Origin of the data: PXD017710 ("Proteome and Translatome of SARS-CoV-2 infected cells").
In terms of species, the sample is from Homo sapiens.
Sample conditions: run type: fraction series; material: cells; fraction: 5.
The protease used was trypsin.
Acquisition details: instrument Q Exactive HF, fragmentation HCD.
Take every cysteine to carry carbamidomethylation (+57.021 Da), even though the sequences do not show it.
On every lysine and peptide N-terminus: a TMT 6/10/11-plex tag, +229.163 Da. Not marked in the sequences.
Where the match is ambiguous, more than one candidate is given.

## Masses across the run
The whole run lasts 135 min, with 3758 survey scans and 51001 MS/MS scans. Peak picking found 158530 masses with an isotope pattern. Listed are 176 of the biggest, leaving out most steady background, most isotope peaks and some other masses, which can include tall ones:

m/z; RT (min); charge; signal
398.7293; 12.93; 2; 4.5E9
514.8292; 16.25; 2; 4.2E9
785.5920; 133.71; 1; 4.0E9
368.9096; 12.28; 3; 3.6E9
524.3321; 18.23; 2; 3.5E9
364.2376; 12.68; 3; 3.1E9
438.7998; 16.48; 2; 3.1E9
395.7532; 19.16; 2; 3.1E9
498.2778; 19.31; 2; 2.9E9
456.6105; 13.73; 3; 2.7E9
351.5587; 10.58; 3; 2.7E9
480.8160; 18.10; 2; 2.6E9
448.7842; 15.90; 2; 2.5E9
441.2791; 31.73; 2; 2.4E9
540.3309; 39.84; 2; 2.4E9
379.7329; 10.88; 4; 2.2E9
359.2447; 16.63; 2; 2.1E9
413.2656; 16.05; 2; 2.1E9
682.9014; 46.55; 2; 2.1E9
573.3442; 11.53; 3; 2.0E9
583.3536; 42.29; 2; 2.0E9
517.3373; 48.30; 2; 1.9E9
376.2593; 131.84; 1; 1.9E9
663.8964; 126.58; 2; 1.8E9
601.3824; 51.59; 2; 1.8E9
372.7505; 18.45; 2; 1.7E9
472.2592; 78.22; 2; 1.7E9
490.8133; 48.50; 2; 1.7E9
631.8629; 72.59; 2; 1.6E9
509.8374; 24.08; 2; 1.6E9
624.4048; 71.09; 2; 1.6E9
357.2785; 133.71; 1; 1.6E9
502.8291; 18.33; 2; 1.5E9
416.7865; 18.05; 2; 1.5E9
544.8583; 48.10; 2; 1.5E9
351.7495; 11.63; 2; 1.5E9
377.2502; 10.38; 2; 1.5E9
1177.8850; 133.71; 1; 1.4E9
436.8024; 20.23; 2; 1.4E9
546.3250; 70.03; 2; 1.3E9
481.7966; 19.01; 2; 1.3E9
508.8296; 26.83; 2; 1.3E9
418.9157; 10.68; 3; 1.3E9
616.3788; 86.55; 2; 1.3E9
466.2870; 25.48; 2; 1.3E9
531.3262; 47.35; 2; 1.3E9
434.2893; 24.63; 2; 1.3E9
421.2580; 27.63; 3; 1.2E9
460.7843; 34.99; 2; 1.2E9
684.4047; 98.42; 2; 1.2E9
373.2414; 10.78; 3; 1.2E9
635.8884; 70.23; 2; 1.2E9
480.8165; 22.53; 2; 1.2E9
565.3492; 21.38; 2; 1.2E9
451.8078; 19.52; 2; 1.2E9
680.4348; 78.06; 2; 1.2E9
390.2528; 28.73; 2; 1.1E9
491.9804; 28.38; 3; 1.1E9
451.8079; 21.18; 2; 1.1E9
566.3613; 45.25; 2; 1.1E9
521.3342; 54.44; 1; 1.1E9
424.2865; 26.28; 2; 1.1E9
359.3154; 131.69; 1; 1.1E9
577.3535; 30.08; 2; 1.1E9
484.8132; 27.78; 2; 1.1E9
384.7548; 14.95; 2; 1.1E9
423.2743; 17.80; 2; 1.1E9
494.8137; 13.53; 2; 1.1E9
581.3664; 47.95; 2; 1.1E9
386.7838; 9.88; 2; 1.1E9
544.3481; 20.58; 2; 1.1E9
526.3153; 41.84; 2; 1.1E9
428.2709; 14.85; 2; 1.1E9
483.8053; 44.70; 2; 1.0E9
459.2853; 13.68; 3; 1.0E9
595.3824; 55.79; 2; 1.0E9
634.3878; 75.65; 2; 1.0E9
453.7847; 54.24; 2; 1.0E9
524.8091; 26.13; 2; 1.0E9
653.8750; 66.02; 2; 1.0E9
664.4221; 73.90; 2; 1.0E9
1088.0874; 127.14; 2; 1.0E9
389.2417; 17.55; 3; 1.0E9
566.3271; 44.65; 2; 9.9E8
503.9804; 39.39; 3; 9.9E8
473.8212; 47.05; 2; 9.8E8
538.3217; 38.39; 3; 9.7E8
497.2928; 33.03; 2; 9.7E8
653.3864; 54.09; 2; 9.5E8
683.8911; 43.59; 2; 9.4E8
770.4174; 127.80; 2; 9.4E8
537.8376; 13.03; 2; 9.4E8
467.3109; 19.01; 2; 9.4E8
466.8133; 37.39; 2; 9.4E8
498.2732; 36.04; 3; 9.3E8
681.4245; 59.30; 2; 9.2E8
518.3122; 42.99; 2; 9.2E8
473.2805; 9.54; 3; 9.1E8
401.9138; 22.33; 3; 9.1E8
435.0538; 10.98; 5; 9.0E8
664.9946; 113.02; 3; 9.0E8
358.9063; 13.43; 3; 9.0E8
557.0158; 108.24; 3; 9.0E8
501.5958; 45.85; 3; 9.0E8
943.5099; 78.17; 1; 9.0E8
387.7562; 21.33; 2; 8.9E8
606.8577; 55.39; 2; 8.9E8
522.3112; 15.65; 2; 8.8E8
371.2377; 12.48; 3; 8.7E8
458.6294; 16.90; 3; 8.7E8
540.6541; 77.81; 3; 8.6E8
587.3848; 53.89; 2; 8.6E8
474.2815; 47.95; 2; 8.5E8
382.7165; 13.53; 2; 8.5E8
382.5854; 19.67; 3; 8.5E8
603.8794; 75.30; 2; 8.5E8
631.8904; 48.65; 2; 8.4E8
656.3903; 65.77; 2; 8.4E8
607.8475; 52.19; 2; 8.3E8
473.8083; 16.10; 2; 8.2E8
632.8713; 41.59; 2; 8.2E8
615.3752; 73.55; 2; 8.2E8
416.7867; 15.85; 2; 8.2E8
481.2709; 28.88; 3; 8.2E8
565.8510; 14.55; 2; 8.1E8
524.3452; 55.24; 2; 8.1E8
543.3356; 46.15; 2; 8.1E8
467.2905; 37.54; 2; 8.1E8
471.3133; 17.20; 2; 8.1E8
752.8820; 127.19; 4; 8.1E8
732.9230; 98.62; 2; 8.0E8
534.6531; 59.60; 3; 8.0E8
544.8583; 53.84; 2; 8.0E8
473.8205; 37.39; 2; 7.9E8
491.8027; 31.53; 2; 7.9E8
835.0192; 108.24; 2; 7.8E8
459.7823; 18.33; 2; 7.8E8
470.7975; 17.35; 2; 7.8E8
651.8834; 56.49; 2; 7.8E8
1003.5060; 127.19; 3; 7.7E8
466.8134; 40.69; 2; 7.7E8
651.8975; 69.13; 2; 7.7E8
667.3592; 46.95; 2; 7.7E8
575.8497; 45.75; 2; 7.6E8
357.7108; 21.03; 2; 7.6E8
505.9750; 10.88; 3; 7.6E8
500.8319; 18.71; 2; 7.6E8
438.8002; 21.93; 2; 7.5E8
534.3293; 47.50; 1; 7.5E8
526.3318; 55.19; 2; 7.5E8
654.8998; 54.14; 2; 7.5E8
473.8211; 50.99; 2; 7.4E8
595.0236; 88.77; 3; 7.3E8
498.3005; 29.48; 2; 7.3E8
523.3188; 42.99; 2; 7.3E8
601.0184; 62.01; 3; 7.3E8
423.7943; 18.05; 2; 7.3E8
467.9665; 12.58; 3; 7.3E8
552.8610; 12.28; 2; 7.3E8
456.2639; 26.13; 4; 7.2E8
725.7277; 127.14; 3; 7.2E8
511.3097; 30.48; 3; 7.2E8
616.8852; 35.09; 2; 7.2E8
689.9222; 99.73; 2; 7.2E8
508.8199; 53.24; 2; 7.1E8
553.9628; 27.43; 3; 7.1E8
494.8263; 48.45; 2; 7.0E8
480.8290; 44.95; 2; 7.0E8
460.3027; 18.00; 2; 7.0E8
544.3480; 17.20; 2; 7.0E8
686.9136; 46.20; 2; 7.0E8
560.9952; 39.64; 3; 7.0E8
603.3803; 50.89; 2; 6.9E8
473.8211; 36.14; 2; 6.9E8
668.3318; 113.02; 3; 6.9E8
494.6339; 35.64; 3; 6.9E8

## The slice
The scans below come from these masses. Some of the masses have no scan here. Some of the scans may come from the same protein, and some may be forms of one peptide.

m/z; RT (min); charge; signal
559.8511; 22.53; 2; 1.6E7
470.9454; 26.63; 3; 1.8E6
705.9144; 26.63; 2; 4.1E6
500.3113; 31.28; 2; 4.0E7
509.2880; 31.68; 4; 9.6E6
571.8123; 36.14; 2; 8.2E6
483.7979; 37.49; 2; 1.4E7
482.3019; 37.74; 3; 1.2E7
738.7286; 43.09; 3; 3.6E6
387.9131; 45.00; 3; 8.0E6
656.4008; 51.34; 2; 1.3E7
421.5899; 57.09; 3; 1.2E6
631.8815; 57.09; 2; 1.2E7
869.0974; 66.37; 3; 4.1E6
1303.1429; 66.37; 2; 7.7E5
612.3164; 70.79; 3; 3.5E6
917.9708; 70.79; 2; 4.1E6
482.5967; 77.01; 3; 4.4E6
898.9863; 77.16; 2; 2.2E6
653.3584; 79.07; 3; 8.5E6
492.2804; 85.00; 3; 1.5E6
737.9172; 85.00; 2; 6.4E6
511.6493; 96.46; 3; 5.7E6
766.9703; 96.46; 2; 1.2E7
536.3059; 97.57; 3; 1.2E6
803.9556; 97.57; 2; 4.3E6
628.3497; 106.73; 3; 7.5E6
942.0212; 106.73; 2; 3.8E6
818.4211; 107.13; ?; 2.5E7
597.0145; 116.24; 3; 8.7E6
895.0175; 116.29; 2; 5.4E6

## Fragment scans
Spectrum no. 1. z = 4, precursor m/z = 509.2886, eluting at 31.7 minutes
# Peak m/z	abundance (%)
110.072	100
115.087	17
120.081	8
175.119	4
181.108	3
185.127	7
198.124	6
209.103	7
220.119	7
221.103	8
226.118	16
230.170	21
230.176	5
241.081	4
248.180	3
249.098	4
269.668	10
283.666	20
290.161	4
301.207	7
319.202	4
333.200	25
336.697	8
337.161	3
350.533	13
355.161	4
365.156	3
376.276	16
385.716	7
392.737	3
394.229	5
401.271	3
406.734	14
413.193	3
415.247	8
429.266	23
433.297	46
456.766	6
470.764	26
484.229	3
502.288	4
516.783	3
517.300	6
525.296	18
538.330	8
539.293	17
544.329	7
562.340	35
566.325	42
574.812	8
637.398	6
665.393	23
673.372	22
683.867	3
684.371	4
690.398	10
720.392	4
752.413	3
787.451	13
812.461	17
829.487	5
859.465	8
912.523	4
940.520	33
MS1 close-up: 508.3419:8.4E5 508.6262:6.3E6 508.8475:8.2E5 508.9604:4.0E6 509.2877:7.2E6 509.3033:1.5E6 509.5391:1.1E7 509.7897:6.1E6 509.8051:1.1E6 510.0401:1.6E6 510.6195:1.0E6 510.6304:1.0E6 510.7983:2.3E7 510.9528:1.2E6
Annotated peaks: nothing assigned
Assignment: no confident match

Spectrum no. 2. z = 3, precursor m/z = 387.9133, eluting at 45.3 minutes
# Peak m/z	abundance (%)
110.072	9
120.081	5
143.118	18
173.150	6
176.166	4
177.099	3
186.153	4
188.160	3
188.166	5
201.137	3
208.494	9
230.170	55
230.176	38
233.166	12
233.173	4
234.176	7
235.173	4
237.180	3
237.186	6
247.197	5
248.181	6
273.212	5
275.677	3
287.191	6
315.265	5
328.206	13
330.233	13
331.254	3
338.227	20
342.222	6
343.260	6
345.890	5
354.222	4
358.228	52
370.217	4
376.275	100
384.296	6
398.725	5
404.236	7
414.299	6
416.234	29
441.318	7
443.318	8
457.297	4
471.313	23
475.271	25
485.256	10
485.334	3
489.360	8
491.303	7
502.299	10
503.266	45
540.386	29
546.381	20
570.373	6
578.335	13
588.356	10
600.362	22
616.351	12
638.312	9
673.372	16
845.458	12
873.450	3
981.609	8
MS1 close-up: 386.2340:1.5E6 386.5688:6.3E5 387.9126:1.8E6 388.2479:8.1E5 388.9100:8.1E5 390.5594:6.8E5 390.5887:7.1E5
Annotated peaks:
- 376.275: y1 +K
- 489.360: y2 +I
- 546.381: y3 +G
- 330.233: y4^2 +L
- 287.191: b1 +G
- 416.234: b2 +E
- 503.266: b3 +S
- 616.351: b4 +L
- 673.372: b5 +G
- 485.256: b3-H2O
- 475.271: a3
- 588.356: a4
- 230.170: whole tag
Assignment: GESLGIK [firm]

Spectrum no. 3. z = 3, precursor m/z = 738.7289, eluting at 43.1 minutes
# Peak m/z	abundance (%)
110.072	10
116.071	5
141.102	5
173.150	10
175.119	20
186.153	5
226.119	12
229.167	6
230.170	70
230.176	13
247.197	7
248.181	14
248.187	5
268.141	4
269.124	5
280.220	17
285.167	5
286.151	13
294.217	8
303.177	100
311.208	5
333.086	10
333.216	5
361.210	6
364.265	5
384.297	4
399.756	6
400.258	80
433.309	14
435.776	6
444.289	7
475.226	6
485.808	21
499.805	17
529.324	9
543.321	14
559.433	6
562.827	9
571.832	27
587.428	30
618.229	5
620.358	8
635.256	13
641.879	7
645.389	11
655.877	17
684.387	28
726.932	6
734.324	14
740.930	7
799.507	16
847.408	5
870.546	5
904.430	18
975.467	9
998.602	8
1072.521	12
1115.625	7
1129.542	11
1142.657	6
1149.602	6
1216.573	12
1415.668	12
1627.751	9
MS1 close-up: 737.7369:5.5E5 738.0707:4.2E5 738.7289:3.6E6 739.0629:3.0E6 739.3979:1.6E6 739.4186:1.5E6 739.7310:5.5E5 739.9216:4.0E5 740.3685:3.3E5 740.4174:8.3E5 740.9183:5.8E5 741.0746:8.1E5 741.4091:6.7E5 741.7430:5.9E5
Annotated peaks:
- 175.119: y1 +R
- 303.177: y2 +Q
- 475.226: y4 +GD
- 635.256: y5 +C
- 734.324: y6 +V
- 847.408: y7 +L
- 904.430: y8 +G
- 975.467: y9 +A
- 1072.521: y10 +P
- 1129.542: y11 +G
- 1216.573: y12 +S
- 1415.668: y14 +AQ
- 1627.751: y16 +PD
- 587.428: b1 +K
- 294.217: b1^2
- 799.507: b3 +PD
- 400.258: b3^2
- 870.546: b4 +A
- 435.776: b4^2
- 998.602: b5 +Q
- 499.805: b5^2
- 543.321: b6^2 +S
- 1142.657: b7 +G
- 571.832: b7^2
- 620.358: b8^2 +P
- 655.877: b9^2 +A
- 684.387: b10^2 +G
- 740.930: b11^2 +L
- 285.167: y2-H2O
- 286.151: y2-NH3
- 618.229: y5-NH3
- 562.827: b7-H2O^2
- 559.433: a1
- 226.119: int GPA
- 333.086: int CGD
- 230.170: whole tag
Assignment: KPDAQSGPAGLVCGDQR [firm]

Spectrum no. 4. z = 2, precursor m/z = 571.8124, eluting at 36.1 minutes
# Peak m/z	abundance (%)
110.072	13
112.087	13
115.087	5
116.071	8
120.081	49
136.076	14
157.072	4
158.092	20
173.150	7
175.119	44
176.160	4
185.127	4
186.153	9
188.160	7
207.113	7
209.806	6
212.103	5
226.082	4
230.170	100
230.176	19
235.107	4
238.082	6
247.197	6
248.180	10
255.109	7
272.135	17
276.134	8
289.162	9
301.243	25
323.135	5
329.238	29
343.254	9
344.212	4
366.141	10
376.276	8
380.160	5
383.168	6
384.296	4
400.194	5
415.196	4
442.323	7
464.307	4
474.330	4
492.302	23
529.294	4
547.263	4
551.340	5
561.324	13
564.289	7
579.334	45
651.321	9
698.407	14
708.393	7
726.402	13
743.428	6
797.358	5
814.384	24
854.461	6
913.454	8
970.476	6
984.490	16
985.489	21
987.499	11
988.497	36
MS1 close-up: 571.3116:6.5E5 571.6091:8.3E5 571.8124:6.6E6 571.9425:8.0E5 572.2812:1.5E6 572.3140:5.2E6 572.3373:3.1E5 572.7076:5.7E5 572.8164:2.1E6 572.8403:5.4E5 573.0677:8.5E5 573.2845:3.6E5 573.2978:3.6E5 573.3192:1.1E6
Annotated peaks:
- 175.119: y1 +R
- 289.162: y2 +N
- 564.289: y4 +FQ
- 651.321: y5 +S
- 814.384: y6 +Y
- 329.238: b1 +V
- 492.302: b2 +Y
- 579.334: b3 +S
- 726.402: b4 +F
- 854.461: b5 +Q
- 158.092: y1-NH3
- 272.135: y2-NH3
- 400.194: y3-NH3
- 547.263: y4-NH3
- 797.358: y6-NH3
- 561.324: b3-H2O
- 708.393: b4-H2O
- 301.243: a1
- 464.307: a2
- 551.340: a3
- 698.407: a4
- 207.113: int SF-CO
- 235.107: int SF
- 276.134: int FQ
- 112.087: imm(R-NH3)
- 120.081: imm(F)
- 136.076: imm(Y)
- 230.170: whole tag
Assignment: VYSFQNR [firm]

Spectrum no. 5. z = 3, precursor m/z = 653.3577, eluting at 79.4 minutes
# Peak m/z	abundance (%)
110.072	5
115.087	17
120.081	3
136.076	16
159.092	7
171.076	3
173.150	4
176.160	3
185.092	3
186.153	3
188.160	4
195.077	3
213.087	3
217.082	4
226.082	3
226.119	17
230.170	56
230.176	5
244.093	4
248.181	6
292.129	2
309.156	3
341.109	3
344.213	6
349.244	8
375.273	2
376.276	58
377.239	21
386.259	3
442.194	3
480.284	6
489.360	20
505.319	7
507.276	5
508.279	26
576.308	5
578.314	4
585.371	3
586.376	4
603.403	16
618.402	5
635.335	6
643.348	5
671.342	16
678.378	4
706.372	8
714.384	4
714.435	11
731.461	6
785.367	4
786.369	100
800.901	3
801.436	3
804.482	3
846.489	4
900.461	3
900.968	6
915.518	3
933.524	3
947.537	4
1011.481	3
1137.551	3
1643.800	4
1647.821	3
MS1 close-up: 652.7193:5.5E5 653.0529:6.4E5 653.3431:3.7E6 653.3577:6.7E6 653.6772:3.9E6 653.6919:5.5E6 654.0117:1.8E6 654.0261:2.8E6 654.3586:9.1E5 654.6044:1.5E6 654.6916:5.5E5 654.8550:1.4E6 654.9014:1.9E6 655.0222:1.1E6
Annotated peaks:
- 376.276: y1 +K
- 505.319: y2 +E
- 618.402: y3 +L
- 804.482: y4 +W
- 933.524: y5 +E
- 344.213: b1 +N
- 507.276: b2 +Y
- 578.314: b3 +A
- 635.335: b4 +G
- 706.372: b5 +A
- 915.518: y5-H2O
- 1137.551: b8-NH3
- 678.378: a5
- 292.129: int YAG
- 136.076: imm(Y)
- 159.092: imm(W)
- 230.170: whole tag
Assignment: NYAGAYREWLEK [firm]
Likely also present: FMYDPQTDQNIK, 3+, precursor 653.34. Ions: y2 489.360, b2 508.279, y3 603.403, b3 671.342, y4 731.461, b4 786.369, y5 846.489, y6 947.537, b6 1011.481

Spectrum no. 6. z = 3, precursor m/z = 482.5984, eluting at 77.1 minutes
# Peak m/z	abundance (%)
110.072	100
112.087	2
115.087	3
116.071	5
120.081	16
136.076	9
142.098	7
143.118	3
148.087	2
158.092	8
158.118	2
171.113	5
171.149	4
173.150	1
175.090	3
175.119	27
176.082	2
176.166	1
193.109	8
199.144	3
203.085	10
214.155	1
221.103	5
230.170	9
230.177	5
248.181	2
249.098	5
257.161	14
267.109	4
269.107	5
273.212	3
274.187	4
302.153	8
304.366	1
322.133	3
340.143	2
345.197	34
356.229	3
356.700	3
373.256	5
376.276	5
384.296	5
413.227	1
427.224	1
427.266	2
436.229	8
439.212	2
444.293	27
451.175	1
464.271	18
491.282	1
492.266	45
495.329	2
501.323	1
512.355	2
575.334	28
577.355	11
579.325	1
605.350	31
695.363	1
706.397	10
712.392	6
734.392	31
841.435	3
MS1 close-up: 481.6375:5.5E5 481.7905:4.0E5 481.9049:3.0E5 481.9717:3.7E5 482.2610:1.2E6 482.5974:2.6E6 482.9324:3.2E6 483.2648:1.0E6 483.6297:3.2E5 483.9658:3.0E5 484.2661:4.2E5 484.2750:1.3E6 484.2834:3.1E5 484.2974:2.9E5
Annotated peaks:
- 175.119: y1 +R
- 274.187: y2 +V
- 373.256: y3 +V
- 444.293: y4 +A
- 575.334: y5 +M
- 712.392: y6 +H
- 356.700: y6^2
- 841.435: y7 +E
- 345.197: b1 +D
- 492.266: b2 +F
- 605.350: b3 +L
- 734.392: b4 +E
- 436.229: b5^2 +H
- 158.092: y1-NH3
- 257.161: y2-NH3
- 356.229: y3-NH3
- 427.266: y4-NH3
- 695.363: y6-NH3
- 427.224: b5-H2O^2
- 464.271: a2
- 577.355: a3
- 706.397: a4
- 143.118: int AV-CO
- 171.113: int AV
- 171.149: int VV-CO
- 175.090: int MA-CO
- 199.144: int VV
- 203.085: int MA
- 249.098: int EH-H2O
- 267.109: int EH
- 269.107: int HM
- 302.153: int MAV
- 340.143: int HMA
- 439.212: int HMAV
- 110.072: imm(H)
- 112.087: imm(R-NH3)
- 120.081: imm(F)
- 230.170: whole tag
Assignment: DFLEHMAVVR [firm]

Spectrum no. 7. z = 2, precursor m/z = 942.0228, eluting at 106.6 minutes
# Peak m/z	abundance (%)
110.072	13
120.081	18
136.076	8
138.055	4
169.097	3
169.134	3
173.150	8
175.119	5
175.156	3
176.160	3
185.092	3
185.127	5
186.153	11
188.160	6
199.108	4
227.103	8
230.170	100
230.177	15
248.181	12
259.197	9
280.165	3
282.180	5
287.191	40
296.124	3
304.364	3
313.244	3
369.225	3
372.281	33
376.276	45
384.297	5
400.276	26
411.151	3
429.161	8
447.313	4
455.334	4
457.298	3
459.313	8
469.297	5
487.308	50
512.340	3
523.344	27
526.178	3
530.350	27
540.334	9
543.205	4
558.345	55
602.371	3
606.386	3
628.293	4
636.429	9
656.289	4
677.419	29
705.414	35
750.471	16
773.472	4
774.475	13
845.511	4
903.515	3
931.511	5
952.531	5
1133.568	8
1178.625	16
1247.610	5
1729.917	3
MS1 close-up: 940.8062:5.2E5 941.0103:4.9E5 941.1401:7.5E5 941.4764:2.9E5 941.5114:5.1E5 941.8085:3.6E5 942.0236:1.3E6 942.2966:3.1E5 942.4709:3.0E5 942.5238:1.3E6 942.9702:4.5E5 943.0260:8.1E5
Annotated peaks:
- 376.276: y1 +K
- 523.344: y2 +F
- 636.429: y3 +L
- 750.471: y4 +N
- 952.531: y6 +SD
- 1178.625: y8 +PE
- 287.191: b1 +G
- 400.276: b2 +I
- 487.308: b3 +S
- 558.345: b4 +A
- 705.414: b5 +F
- 931.511: b7 +PE
- 1133.568: b9 +SD
- 1247.610: b10 +N
- 469.297: b3-H2O
- 540.334: b4-H2O
- 259.197: a1
- 372.281: a2
- 459.313: a3
- 530.350: a4
- 677.419: a5
- 903.515: a7
- 199.108: int PE-CO
- 227.103: int PE
- 429.161: int PESD
- 543.205: int PESDN
- 656.289: int PESDNL
- 120.081: imm(F)
- 230.170: whole tag
Assignment: GISAFPESDNLFK [firm]

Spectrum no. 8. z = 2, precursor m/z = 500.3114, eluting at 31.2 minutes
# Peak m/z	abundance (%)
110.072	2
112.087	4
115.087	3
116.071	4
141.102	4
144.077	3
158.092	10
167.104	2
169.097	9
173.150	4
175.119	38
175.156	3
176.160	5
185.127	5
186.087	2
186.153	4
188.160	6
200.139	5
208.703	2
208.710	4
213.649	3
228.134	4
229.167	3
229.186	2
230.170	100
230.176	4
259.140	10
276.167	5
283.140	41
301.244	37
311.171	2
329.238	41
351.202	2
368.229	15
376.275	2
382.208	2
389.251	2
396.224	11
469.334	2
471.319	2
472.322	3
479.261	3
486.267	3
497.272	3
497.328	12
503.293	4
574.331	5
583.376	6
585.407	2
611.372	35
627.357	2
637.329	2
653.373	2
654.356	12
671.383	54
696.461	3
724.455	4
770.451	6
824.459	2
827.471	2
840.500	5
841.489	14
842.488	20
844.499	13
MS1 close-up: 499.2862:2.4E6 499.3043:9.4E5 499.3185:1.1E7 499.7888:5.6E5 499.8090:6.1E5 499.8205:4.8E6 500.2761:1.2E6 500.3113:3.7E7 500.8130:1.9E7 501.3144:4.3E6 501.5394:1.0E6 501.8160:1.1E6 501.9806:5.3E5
Annotated peaks:
- 175.119: y1 +R
- 276.167: y2 +T
- 389.251: y3 +I
- 503.293: y4 +N
- 574.331: y5 +A
- 671.383: y6 +P
- 329.238: b1 +V
- 497.328: b3 +PA
- 611.372: b4 +N
- 724.455: b5 +I
- 158.092: y1-NH3
- 259.140: y2-NH3
- 486.267: y4-NH3
- 653.373: y6-H2O
- 654.356: y6-NH3
- 301.244: a1
- 469.334: a3
- 583.376: a4
- 696.461: a5
- 141.102: int PA-CO
- 169.097: int PA
- 186.087: int AN
- 200.139: int NI-CO
- 228.134: int NI
- 283.140: int PAN
- 396.224: int PANI
- 497.272: int PANIT
- 112.087: imm(R-NH3)
- 230.170: whole tag
Assignment: VPANITR [firm]

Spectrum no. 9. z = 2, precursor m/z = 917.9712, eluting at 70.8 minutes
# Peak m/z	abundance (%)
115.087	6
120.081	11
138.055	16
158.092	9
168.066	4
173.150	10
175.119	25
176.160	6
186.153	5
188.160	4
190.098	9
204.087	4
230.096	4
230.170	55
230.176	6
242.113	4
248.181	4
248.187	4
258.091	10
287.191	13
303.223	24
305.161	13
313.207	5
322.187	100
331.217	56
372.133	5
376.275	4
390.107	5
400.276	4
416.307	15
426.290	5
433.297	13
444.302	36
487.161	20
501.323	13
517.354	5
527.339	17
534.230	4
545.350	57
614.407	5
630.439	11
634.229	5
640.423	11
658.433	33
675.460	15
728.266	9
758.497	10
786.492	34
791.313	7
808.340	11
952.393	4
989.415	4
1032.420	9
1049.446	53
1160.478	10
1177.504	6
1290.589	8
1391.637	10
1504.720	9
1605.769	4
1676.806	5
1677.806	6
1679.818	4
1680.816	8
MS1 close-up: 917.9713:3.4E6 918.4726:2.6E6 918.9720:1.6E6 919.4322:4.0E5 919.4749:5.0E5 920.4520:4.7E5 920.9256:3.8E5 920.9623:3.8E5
Annotated peaks:
- 175.119: y1 +R
- 322.187: y2 +F
- 808.340: y6
- 952.393: y8 +GS
- 1049.446: y9 +P
- 1177.504: y10 +Q
- 1290.589: y11 +L
- 1391.637: y12 +T
- 1504.720: y13 +I
- 331.217: b1 +T
- 444.302: b2 +I
- 545.350: b3 +T
- 658.433: b4 +L
- 786.492: b5 +Q
- 158.092: y1-NH3
- 305.161: y2-NH3
- 534.230: y4-NH3
- 791.313: y6-NH3
- 1032.420: y9-NH3
- 1160.478: y10-NH3
- 426.290: b2-H2O
- 527.339: b3-H2O
- 640.423: b4-H2O
- 303.223: a1
- 416.307: a2
- 517.354: a3
- 630.439: a4
- 758.497: a5
- 230.096: int PC-CO
- 242.113: int PGS
- 258.091: int PC
- 372.133: int PCN
- 390.107: int CND
- 487.161: int PCND
- 634.229: int PCNDF
- 120.081: imm(F)
- 230.170: whole tag
Assignment: TITLQPGSPCNDFR [firm]

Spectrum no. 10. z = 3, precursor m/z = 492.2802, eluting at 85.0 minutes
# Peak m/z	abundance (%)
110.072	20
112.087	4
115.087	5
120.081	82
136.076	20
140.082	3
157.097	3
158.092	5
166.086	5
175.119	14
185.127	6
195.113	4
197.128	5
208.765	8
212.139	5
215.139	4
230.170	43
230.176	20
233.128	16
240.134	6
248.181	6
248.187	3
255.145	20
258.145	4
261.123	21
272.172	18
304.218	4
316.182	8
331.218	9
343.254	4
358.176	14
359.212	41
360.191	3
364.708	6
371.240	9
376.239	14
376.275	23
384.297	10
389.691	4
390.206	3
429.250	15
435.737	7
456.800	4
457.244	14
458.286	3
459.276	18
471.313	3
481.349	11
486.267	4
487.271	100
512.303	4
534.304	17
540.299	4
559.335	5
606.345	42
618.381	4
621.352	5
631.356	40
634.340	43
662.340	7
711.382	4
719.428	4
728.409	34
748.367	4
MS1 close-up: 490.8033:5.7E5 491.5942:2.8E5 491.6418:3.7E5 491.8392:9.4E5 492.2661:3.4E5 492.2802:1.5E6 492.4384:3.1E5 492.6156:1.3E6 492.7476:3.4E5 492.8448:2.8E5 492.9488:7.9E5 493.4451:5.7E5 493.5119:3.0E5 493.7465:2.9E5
Annotated peaks:
- 175.119: y1 +R
- 272.172: y2 +P
- 371.240: y3 +V
- 534.304: y4 +Y
- 631.356: y5 +P
- 316.182: y5^2
- 728.409: y6 +P
- 364.708: y6^2
- 359.212: b1 +E
- 487.271: b2 +Q
- 634.340: b3 +F
- 158.092: y1-NH3
- 255.145: y2-NH3
- 711.382: y6-NH3
- 331.218: a1
- 459.276: a2
- 606.345: a3
- 195.113: int PP
- 197.128: int VP
- 233.128: int PY-CO
- 261.123: int PY
- 358.176: int PPY
- 360.191: int PYV
- 457.244: int PPYV
- 486.267: int QFIP
- 112.087: imm(R-NH3)
- 120.081: imm(F)
- 136.076: imm(Y)
- 230.170: whole tag
Assignment: EQFIPPYVPR [firm]

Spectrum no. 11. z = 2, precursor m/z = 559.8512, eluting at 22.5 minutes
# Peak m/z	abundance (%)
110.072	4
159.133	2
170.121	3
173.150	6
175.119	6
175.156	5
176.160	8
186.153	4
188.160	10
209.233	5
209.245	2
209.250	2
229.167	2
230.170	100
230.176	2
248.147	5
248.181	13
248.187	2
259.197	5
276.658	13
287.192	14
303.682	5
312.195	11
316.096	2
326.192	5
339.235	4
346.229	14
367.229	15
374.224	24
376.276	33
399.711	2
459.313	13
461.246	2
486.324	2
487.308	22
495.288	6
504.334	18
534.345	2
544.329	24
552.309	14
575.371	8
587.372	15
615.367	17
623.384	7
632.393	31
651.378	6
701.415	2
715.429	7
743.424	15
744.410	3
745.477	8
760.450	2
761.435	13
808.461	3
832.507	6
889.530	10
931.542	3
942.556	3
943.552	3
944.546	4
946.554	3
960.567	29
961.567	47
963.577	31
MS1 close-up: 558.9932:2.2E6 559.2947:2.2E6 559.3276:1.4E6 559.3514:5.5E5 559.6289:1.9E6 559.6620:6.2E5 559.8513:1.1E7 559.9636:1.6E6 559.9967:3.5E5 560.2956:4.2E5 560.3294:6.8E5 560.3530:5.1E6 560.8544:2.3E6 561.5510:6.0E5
Annotated peaks:
- 376.276: y1 +K
- 504.334: y2 +Q
- 575.371: y3 +A
- 632.393: y4 +G
- 745.477: y5 +L
- 832.507: y6 +S
- 287.192: b1 +G
- 374.224: b2 +S
- 487.308: b3 +L
- 544.329: b4 +G
- 615.367: b5 +A
- 743.424: b6 +Q
- 486.324: y2-H2O
- 259.197: a1
- 346.229: a2
- 459.313: a3
- 587.372: a5
- 715.429: a6
- 230.170: whole tag
Assignment: GSLGAQK [firm]

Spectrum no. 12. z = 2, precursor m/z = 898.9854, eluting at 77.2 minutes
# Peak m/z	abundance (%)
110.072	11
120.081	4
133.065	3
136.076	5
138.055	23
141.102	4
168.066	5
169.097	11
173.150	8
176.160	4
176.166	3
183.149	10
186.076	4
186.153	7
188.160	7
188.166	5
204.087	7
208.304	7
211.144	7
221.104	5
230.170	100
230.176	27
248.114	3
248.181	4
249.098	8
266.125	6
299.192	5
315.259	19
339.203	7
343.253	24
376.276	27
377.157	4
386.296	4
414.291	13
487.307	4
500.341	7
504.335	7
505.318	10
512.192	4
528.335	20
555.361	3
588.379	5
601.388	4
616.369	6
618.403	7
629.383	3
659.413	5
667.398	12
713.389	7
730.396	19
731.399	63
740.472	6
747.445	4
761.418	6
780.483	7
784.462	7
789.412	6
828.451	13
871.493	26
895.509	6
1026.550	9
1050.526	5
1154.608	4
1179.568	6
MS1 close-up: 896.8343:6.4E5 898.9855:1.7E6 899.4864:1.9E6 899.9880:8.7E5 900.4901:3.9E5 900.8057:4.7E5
Annotated peaks:
- 376.276: y1 +K
- 505.318: y2 +E
- 618.403: y3 +I
- 747.445: y4 +E
- 343.253: b1 +L
- 414.291: b2 +A
- 528.335: b3 +N
- 629.383: b4 +T
- 789.412: b5 +C
- 1050.526: b7 +FN
- 1179.568: b8 +E
- 487.307: y2-H2O
- 315.259: a1
- 386.296: a2
- 500.341: a3
- 601.388: a4
- 761.418: a5
- 120.081: imm(F)
- 230.170: whole tag
Assignment: LANTCFNEIEK [firm]

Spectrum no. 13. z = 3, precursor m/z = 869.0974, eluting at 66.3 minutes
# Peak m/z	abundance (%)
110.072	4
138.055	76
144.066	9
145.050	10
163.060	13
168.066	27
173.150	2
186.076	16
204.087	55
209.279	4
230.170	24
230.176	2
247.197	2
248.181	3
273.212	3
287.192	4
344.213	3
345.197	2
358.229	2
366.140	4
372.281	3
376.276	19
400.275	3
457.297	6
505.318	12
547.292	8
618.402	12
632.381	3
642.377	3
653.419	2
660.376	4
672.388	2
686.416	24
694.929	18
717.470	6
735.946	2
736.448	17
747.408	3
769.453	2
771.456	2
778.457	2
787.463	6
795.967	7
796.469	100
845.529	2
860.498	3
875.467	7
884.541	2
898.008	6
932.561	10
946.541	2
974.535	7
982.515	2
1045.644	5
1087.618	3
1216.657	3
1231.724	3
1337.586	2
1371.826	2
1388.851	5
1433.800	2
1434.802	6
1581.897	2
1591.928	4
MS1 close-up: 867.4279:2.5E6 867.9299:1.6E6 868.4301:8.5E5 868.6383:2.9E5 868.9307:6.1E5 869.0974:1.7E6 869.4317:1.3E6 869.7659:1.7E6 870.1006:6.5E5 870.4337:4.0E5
Annotated peaks:
- 376.276: y1 +K
- 505.318: y2 +E
- 618.402: y3 +L
- 717.470: y4 +V
- 845.529: y5 +Q
- 932.561: y6 +S
- 1045.644: y7 +I
- 344.213: b1 +N
- 457.297: b2 +I
- 672.388: b4 +SQ
- 771.456: b5 +V
- 884.541: b6 +L
- 138.055: HexNAc fragment
- 144.066: HexNAc fragment
- 168.066: HexNAc-2H2O
- 186.076: HexNAc-H2O
- 204.087: HexNAc
- 366.140: HexHexNAc
- 694.929: Y0^2
- 796.469: Y1^2
- 898.008: Y2^2
- 1388.851: Y0
- 1591.928: Y1
- 230.170: whole tag
Assignment: N[Glycan:HexNAc2Hex5]ISQVLEK [good]

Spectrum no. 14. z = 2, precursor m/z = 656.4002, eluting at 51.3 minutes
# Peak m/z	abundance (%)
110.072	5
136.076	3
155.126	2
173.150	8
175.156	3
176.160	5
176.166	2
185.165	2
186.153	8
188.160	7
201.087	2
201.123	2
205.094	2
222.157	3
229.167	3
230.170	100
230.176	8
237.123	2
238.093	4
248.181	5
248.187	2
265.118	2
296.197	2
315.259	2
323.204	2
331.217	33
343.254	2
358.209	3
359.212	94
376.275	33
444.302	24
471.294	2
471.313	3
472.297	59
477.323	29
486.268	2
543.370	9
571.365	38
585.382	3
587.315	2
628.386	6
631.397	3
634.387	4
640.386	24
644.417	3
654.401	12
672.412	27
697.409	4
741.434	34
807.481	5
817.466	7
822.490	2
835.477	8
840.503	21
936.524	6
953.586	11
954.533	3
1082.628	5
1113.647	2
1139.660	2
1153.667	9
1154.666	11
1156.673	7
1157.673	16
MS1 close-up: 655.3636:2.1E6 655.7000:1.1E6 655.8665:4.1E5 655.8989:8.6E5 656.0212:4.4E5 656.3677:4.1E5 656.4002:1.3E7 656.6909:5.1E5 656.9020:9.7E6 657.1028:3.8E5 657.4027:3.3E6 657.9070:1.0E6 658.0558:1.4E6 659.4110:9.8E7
Annotated peaks:
- 376.275: y1 +K
- 477.323: y2 +T
- 640.386: y3 +Y
- 741.434: y4 +T
- 840.503: y5 +V
- 953.586: y6 +I
- 359.212: b1 +E
- 472.297: b2 +I
- 571.365: b3 +V
- 672.412: b4 +T
- 835.477: b5 +Y
- 936.524: b6 +T
- 822.490: y5-H2O
- 654.401: b4-H2O
- 817.466: b5-H2O
- 331.217: a1
- 444.302: a2
- 543.370: a3
- 644.417: a4
- 807.481: a5
- 201.123: int VT
- 237.123: int TY-CO
- 265.118: int TY
- 136.076: imm(Y)
- 230.170: whole tag
Assignment: EIVTYTK [firm]

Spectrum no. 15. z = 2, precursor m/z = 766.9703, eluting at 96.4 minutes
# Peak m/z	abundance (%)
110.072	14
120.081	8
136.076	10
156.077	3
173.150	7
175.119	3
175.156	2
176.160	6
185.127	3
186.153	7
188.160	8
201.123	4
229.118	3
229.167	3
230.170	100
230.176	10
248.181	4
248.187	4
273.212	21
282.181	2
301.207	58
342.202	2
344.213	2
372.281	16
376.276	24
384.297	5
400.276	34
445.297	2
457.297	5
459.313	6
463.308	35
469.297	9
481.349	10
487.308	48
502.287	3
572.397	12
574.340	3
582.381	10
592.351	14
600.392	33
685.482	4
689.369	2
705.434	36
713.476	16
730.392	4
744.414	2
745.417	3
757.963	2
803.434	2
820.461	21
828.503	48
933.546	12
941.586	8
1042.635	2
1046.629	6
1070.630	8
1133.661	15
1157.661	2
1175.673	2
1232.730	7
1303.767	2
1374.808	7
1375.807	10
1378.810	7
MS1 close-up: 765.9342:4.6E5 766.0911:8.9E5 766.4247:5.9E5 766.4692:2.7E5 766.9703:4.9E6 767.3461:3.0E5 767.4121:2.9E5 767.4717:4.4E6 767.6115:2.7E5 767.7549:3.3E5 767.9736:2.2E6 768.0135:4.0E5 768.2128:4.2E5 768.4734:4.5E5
Annotated peaks:
- 376.276: y1 +K
- 463.308: y2 +S
- 592.351: y3 +E
- 705.434: y4 +L
- 820.461: y5 +D
- 933.546: y6 +I
- 1046.629: y7 +L
- 1133.661: y8 +S
- 1232.730: y9 +V
- 301.207: b1 +A
- 400.276: b2 +V
- 487.308: b3 +S
- 600.392: b4 +L
- 713.476: b5 +I
- 828.503: b6 +D
- 941.586: b7 +L
- 1070.630: b8 +E
- 1157.661: b9 +S
- 445.297: y2-H2O
- 574.340: y3-H2O
- 803.434: y5-NH3
- 469.297: b3-H2O
- 582.381: b4-H2O
- 273.212: a1
- 372.281: a2
- 459.313: a3
- 572.397: a4
- 685.482: a5
- 1042.635: a8
- 757.963: precursor-H2O^2
- 201.123: int SL
- 229.118: int ID
- 342.202: int LID
- 230.170: whole tag
Assignment: AVSLIDLESK [firm]

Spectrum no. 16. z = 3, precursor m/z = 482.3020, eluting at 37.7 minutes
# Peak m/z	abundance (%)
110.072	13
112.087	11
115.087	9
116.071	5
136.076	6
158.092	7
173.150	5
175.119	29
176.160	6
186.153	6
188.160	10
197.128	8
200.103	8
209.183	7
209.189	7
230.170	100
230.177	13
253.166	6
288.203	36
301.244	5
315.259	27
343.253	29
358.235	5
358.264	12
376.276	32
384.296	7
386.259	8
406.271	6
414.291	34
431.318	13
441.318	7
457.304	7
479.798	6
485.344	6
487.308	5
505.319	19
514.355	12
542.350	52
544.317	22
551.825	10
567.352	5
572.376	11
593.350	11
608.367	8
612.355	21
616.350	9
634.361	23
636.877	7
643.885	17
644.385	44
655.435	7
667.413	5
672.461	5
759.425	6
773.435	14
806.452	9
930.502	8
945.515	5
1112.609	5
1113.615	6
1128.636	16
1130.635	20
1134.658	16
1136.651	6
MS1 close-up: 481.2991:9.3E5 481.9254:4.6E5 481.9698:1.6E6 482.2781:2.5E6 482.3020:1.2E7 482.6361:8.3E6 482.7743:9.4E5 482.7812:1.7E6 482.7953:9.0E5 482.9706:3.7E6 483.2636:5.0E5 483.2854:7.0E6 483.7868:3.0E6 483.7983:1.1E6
Annotated peaks:
- 376.276: y1 +K
- 505.319: y2 +E
- 253.166: y2^2
- 634.361: y3 +E
- 551.825: y7^2
- 343.253: b1 +L
- 414.291: b2 +A
- 542.350: b3 +Q
- 655.435: b4 +I
- 406.271: b5^2 +R
- 358.264: y1-H2O
- 487.308: y2-H2O
- 616.350: y3-H2O
- 773.435: y4-NH3
- 315.259: a1
- 514.355: a3
- 112.087: imm(R-NH3)
- 230.170: whole tag
Assignment: LAQIREEK [firm]

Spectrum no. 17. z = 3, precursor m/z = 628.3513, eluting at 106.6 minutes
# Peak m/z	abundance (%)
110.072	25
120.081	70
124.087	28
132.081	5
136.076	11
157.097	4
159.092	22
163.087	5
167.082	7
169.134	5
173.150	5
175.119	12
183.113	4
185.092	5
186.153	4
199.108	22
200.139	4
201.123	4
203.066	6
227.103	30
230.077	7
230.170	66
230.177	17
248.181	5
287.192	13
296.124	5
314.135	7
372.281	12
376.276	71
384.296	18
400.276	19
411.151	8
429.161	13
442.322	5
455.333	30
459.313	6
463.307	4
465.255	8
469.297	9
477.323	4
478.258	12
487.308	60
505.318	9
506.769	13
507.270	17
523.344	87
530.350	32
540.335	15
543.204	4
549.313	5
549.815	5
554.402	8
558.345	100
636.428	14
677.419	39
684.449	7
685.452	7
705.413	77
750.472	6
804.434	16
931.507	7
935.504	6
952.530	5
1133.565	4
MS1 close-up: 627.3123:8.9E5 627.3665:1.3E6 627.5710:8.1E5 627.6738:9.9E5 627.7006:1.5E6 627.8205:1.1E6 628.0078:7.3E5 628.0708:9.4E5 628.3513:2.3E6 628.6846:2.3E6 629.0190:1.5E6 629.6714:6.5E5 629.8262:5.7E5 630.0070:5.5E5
The same neutral mass as scan 7, at another charge and at about the same time. Recurring here: scan 7's b5, b7, b9, y1, y2, y3, y4 and y6.
Annotated peaks:
- 376.276: y1 +K
- 523.344: y2 +F
- 636.428: y3 +L
- 750.472: y4 +N
- 952.530: y6 +SD
- 287.192: b1 +G
- 400.276: b2 +I
- 487.308: b3 +S
- 558.345: b4 +A
- 705.413: b5 +F
- 931.507: b7 +PE
- 1133.565: b9 +SD
- 935.504: y6-NH3
- 469.297: b3-H2O
- 540.335: b4-H2O
- 372.281: a2
- 459.313: a3
- 530.350: a4
- 677.419: a5
- 183.113: int IS-H2O
- 199.108: int PE-CO
- 201.123: int IS
- 203.066: int SD
- 227.103: int PE
- 230.077: int DN
- 296.124: int PES-H2O
- 314.135: int PES
- 429.161: int PESD
- 543.204: int PESDN
- 120.081: imm(F)
- 230.170: whole tag
Assignment: GISAFPESDNLFK [firm]

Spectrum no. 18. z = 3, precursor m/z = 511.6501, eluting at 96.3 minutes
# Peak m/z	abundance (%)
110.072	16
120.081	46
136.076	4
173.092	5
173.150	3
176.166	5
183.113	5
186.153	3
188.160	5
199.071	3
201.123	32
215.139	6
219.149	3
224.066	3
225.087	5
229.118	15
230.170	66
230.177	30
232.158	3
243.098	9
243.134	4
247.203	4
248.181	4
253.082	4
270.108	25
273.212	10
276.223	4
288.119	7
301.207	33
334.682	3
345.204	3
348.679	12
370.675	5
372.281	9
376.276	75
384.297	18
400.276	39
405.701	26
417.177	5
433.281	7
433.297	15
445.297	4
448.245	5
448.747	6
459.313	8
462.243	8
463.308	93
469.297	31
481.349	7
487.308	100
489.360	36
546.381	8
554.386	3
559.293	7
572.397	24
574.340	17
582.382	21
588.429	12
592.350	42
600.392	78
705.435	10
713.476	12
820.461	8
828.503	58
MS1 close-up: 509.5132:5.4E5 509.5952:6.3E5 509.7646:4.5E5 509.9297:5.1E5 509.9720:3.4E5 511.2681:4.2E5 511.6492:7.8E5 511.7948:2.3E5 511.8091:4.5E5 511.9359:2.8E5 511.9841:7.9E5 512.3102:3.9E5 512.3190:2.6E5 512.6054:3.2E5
Same neutral mass as scan 15, at another charge and at about the same time. The peaks in common include that scan's b4, b5, b6, y1, y2, y3, y4 and y5.
Annotated peaks:
- 376.276: y1 +K
- 463.308: y2 +S
- 232.158: y2^2
- 592.350: y3 +E
- 705.435: y4 +L
- 820.461: y5 +D
- 301.207: b1 +A
- 400.276: b2 +V
- 487.308: b3 +S
- 600.392: b4 +L
- 713.476: b5 +I
- 828.503: b6 +D
- 445.297: y2-H2O
- 574.340: y3-H2O
- 469.297: b3-H2O
- 582.382: b4-H2O
- 273.212: a1
- 372.281: a2
- 459.313: a3
- 572.397: a4
- 183.113: int SL-H2O
- 201.123: int SL
- 215.139: int LE-CO
- 229.118: int ID
- 243.134: int LE
- 230.170: whole tag
Assignment: AVSLIDLESK [firm]

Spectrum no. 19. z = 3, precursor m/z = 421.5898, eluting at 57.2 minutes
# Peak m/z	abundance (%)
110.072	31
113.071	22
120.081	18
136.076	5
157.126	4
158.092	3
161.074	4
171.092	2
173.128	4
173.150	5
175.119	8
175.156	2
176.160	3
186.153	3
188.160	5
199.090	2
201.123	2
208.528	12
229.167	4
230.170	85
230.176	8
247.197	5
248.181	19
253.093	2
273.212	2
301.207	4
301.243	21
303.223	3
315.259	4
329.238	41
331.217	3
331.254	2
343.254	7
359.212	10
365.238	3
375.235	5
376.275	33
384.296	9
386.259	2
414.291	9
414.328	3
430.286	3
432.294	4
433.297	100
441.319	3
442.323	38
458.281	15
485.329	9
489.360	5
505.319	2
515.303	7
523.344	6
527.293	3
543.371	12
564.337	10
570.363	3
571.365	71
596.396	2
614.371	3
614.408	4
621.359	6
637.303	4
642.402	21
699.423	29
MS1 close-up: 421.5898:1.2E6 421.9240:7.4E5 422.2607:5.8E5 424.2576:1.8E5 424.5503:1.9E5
Annotated peaks:
- 376.275: y1 +K
- 433.297: y2 +G
- 564.337: y3 +M
- 621.359: y4 +G
- 329.238: b1 +V
- 442.323: b2 +L
- 571.365: b3 +E
- 642.402: b4 +A
- 699.423: b5 +G
- 301.243: a1
- 414.328: a2
- 543.371: a3
- 614.408: a4
- 230.170: whole tag
Assignment: VLEAGMGK [firm]

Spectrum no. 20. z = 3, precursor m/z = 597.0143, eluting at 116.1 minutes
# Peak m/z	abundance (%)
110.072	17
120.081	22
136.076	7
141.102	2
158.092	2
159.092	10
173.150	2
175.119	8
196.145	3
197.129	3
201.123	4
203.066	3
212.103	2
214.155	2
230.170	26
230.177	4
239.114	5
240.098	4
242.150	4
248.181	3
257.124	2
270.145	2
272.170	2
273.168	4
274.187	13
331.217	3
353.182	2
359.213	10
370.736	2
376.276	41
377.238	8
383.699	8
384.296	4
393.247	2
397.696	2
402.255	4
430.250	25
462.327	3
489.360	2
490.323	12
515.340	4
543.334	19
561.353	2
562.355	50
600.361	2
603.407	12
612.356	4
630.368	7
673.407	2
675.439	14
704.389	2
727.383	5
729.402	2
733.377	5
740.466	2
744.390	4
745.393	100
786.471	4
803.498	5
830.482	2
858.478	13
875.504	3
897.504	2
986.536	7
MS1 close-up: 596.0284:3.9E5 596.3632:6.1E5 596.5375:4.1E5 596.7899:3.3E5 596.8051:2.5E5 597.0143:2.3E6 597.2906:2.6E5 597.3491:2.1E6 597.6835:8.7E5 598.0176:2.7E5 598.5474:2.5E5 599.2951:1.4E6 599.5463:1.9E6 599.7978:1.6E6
Annotated peaks:
- 376.276: y1 +K
- 562.355: y2 +W
- 675.439: y3 +L
- 803.498: y4 +Q
- 402.255: y4^2
- 359.213: b1 +E
- 430.250: b2 +A
- 543.334: b3 +I
- 630.368: b4 +S
- 745.393: b5 +D
- 858.478: b6 +L
- 986.536: b7 +Q
- 273.168: y2-NH3^2
- 786.471: y4-NH3
- 612.356: b4-H2O
- 727.383: b5-H2O
- 331.217: a1
- 515.340: a3
- 830.482: a6
- 201.123: int IS
- 203.066: int SD
- 214.155: int LQ-CO
- 242.150: int LQ
- 257.124: int QQ
- 159.092: imm(W)
- 230.170: whole tag
Assignment: EAISDLQQLWK [firm]

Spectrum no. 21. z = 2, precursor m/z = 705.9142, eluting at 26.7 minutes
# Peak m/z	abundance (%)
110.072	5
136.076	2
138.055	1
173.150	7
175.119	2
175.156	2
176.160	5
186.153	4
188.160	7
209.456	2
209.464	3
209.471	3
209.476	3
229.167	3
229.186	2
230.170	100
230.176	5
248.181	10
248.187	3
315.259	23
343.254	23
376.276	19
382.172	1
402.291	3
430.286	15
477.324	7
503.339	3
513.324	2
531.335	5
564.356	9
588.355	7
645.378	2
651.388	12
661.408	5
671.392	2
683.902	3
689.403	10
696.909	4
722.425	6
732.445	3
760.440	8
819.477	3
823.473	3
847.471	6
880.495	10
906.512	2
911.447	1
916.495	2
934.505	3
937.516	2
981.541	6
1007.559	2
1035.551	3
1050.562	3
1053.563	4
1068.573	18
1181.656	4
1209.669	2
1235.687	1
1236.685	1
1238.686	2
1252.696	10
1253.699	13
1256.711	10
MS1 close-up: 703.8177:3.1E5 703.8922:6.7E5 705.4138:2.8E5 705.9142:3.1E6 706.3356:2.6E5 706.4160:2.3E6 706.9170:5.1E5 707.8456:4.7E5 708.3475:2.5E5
Annotated peaks:
- 376.276: y1 +K
- 477.324: y2 +T
- 564.356: y3 +S
- 651.388: y4 +S
- 722.425: y5 +A
- 823.473: y6 +T
- 880.495: y7 +G
- 981.541: y8 +T
- 1068.573: y9 +S
- 343.254: b1 +I
- 430.286: b2 +S
- 531.335: b3 +T
- 588.355: b4 +G
- 689.403: b5 +T
- 760.440: b6 +A
- 847.471: b7 +S
- 934.505: b8 +S
- 1035.551: b9 +T
- 1050.562: y9-H2O
- 513.324: b3-H2O
- 671.392: b5-H2O
- 916.495: b8-H2O
- 315.259: a1
- 402.291: a2
- 503.339: a3
- 661.408: a5
- 732.445: a6
- 819.477: a7
- 906.512: a8
- 1007.559: a9
- 696.909: precursor-H2O^2
- 230.170: whole tag
Assignment: ISTGTASSTK [firm]

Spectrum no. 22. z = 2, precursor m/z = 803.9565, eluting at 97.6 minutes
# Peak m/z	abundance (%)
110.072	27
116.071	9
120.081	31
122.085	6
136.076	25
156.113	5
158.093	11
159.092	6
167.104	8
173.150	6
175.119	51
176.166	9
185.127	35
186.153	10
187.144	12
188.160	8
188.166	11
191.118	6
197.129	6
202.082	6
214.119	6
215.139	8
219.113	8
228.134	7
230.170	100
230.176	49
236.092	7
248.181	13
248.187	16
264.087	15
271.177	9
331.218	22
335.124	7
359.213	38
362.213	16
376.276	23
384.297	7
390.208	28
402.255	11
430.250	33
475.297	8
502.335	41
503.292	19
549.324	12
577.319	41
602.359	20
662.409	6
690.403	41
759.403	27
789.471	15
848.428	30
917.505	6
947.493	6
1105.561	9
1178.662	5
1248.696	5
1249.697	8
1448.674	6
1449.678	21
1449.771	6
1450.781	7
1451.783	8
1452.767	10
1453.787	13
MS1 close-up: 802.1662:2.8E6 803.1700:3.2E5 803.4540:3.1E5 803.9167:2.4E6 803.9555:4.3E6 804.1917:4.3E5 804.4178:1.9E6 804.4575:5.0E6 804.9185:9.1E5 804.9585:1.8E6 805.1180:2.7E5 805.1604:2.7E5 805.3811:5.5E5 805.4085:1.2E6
Annotated peaks:
- 175.119: y1 +R
- 502.335: y4 +LTL
- 917.505: y8
- 1248.696: y11 +AFL
- 359.213: b1 +E
- 430.250: b2 +A
- 577.319: b3 +F
- 690.403: b4 +L
- 789.471: b5 +V
- 158.093: y1-NH3
- 271.177: y2-NH3
- 331.218: a1
- 402.255: a2
- 549.324: a3
- 662.409: a4
- 120.081: imm(F)
- 230.170: whole tag
- 1249.697: y11 13C
Assignment: EAFLVNSDLTLR [firm]

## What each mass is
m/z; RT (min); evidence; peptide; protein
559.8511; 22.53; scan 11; GSLGAQK; ARFGAP3
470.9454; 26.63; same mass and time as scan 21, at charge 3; ISTGTASSTK; SPECC1L
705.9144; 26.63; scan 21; ISTGTASSTK; SPECC1L
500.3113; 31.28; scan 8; VPANITR; EPS8
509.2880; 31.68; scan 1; not assigned; -
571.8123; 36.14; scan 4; VYSFQNR; ORC2 (or a close relative)
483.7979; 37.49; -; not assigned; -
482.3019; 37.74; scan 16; LAQIREEK; DYNC1I2 (or a close relative)
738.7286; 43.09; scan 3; KPDAQSGPAGLVCGDQR; POLR3E
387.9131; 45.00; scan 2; GESLGIK; CSRP1
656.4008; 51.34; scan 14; EIVTYTK; DYNC1I2
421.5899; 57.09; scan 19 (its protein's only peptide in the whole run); VLEAGMGK; HDAC6 (rests on one peptide)
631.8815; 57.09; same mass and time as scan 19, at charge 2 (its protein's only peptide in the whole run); VLEAGMGK; HDAC6 (rests on one peptide)
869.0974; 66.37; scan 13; N[Glycan:HexNAc2Hex5]ISQVLEK; ADAM10
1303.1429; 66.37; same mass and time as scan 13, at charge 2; N[Glycan:HexNAc2Hex5]ISQVLEK; ADAM10
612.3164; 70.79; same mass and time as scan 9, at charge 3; TITLQPGSPCNDFR; ADAM10
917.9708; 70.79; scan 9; TITLQPGSPCNDFR; ADAM10
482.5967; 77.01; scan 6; DFLEHMAVVR; POLR3E
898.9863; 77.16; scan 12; LANTCFNEIEK; ARFGAP3
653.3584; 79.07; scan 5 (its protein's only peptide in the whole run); NYAGAYREWLEK; TSTD1 (rests on one peptide)
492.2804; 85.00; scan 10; EQFIPPYVPR; EPS8
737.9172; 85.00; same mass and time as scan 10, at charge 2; EQFIPPYVPR; EPS8
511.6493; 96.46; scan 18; AVSLIDLESK; EPS8
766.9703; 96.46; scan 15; AVSLIDLESK; EPS8
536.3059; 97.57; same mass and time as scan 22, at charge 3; EAFLVNSDLTLR; ORC2
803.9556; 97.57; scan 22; EAFLVNSDLTLR; ORC2
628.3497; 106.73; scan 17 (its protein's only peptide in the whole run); GISAFPESDNLFK; UBE2C (rests on one peptide)
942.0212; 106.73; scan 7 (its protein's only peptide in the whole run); GISAFPESDNLFK; UBE2C (rests on one peptide)
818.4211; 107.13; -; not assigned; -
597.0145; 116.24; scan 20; EAISDLQQLWK; SRP72
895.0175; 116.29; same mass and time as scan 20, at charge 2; EAISDLQQLWK; SRP72

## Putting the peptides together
- Scans 3 and 6: 2 peptides of DNA-directed RNA polymerase III subunit RPC5 (POLR3E, Q9NVU0). These scans cover residues 384-393 and 444-460 of its 708 residues.
- Scans 4 and 22: 2 peptides of Origin recognition complex subunit 2 (ORC2, Q13416). These scans cover residues 94-100 and 522-533 of its 577 residues. 1 of the peptides could also come from a close relative.
- Scans 8, 10, 15 and 18: 3 peptides of Epidermal growth factor receptor kinase substrate 8 (EPS8, Q12929). These scans cover residues 113-122, 423-432 and 650-656 of its 822 residues.
- Scans 9 and 13: 2 peptides of Disintegrin and metalloproteinase domain-containing protein 10 (ADAM10, O14672). These scans cover residues 439-446 and 623-636 of its 748 residues.
- Scans 11 and 12: 2 peptides of ADP-ribosylation factor GTPase-activating protein 3 (ARFGAP3, Q9NP61). These scans cover residues 230-247 of its 516 residues.
- Scans 14 and 16: 2 peptides of Cytoplasmic dynein 1 intermediate chain 2 (DYNC1I2, Q13409). These scans cover residues 18-25 and 152-158 of its 638 residues. 1 of the peptides could also come from a close relative.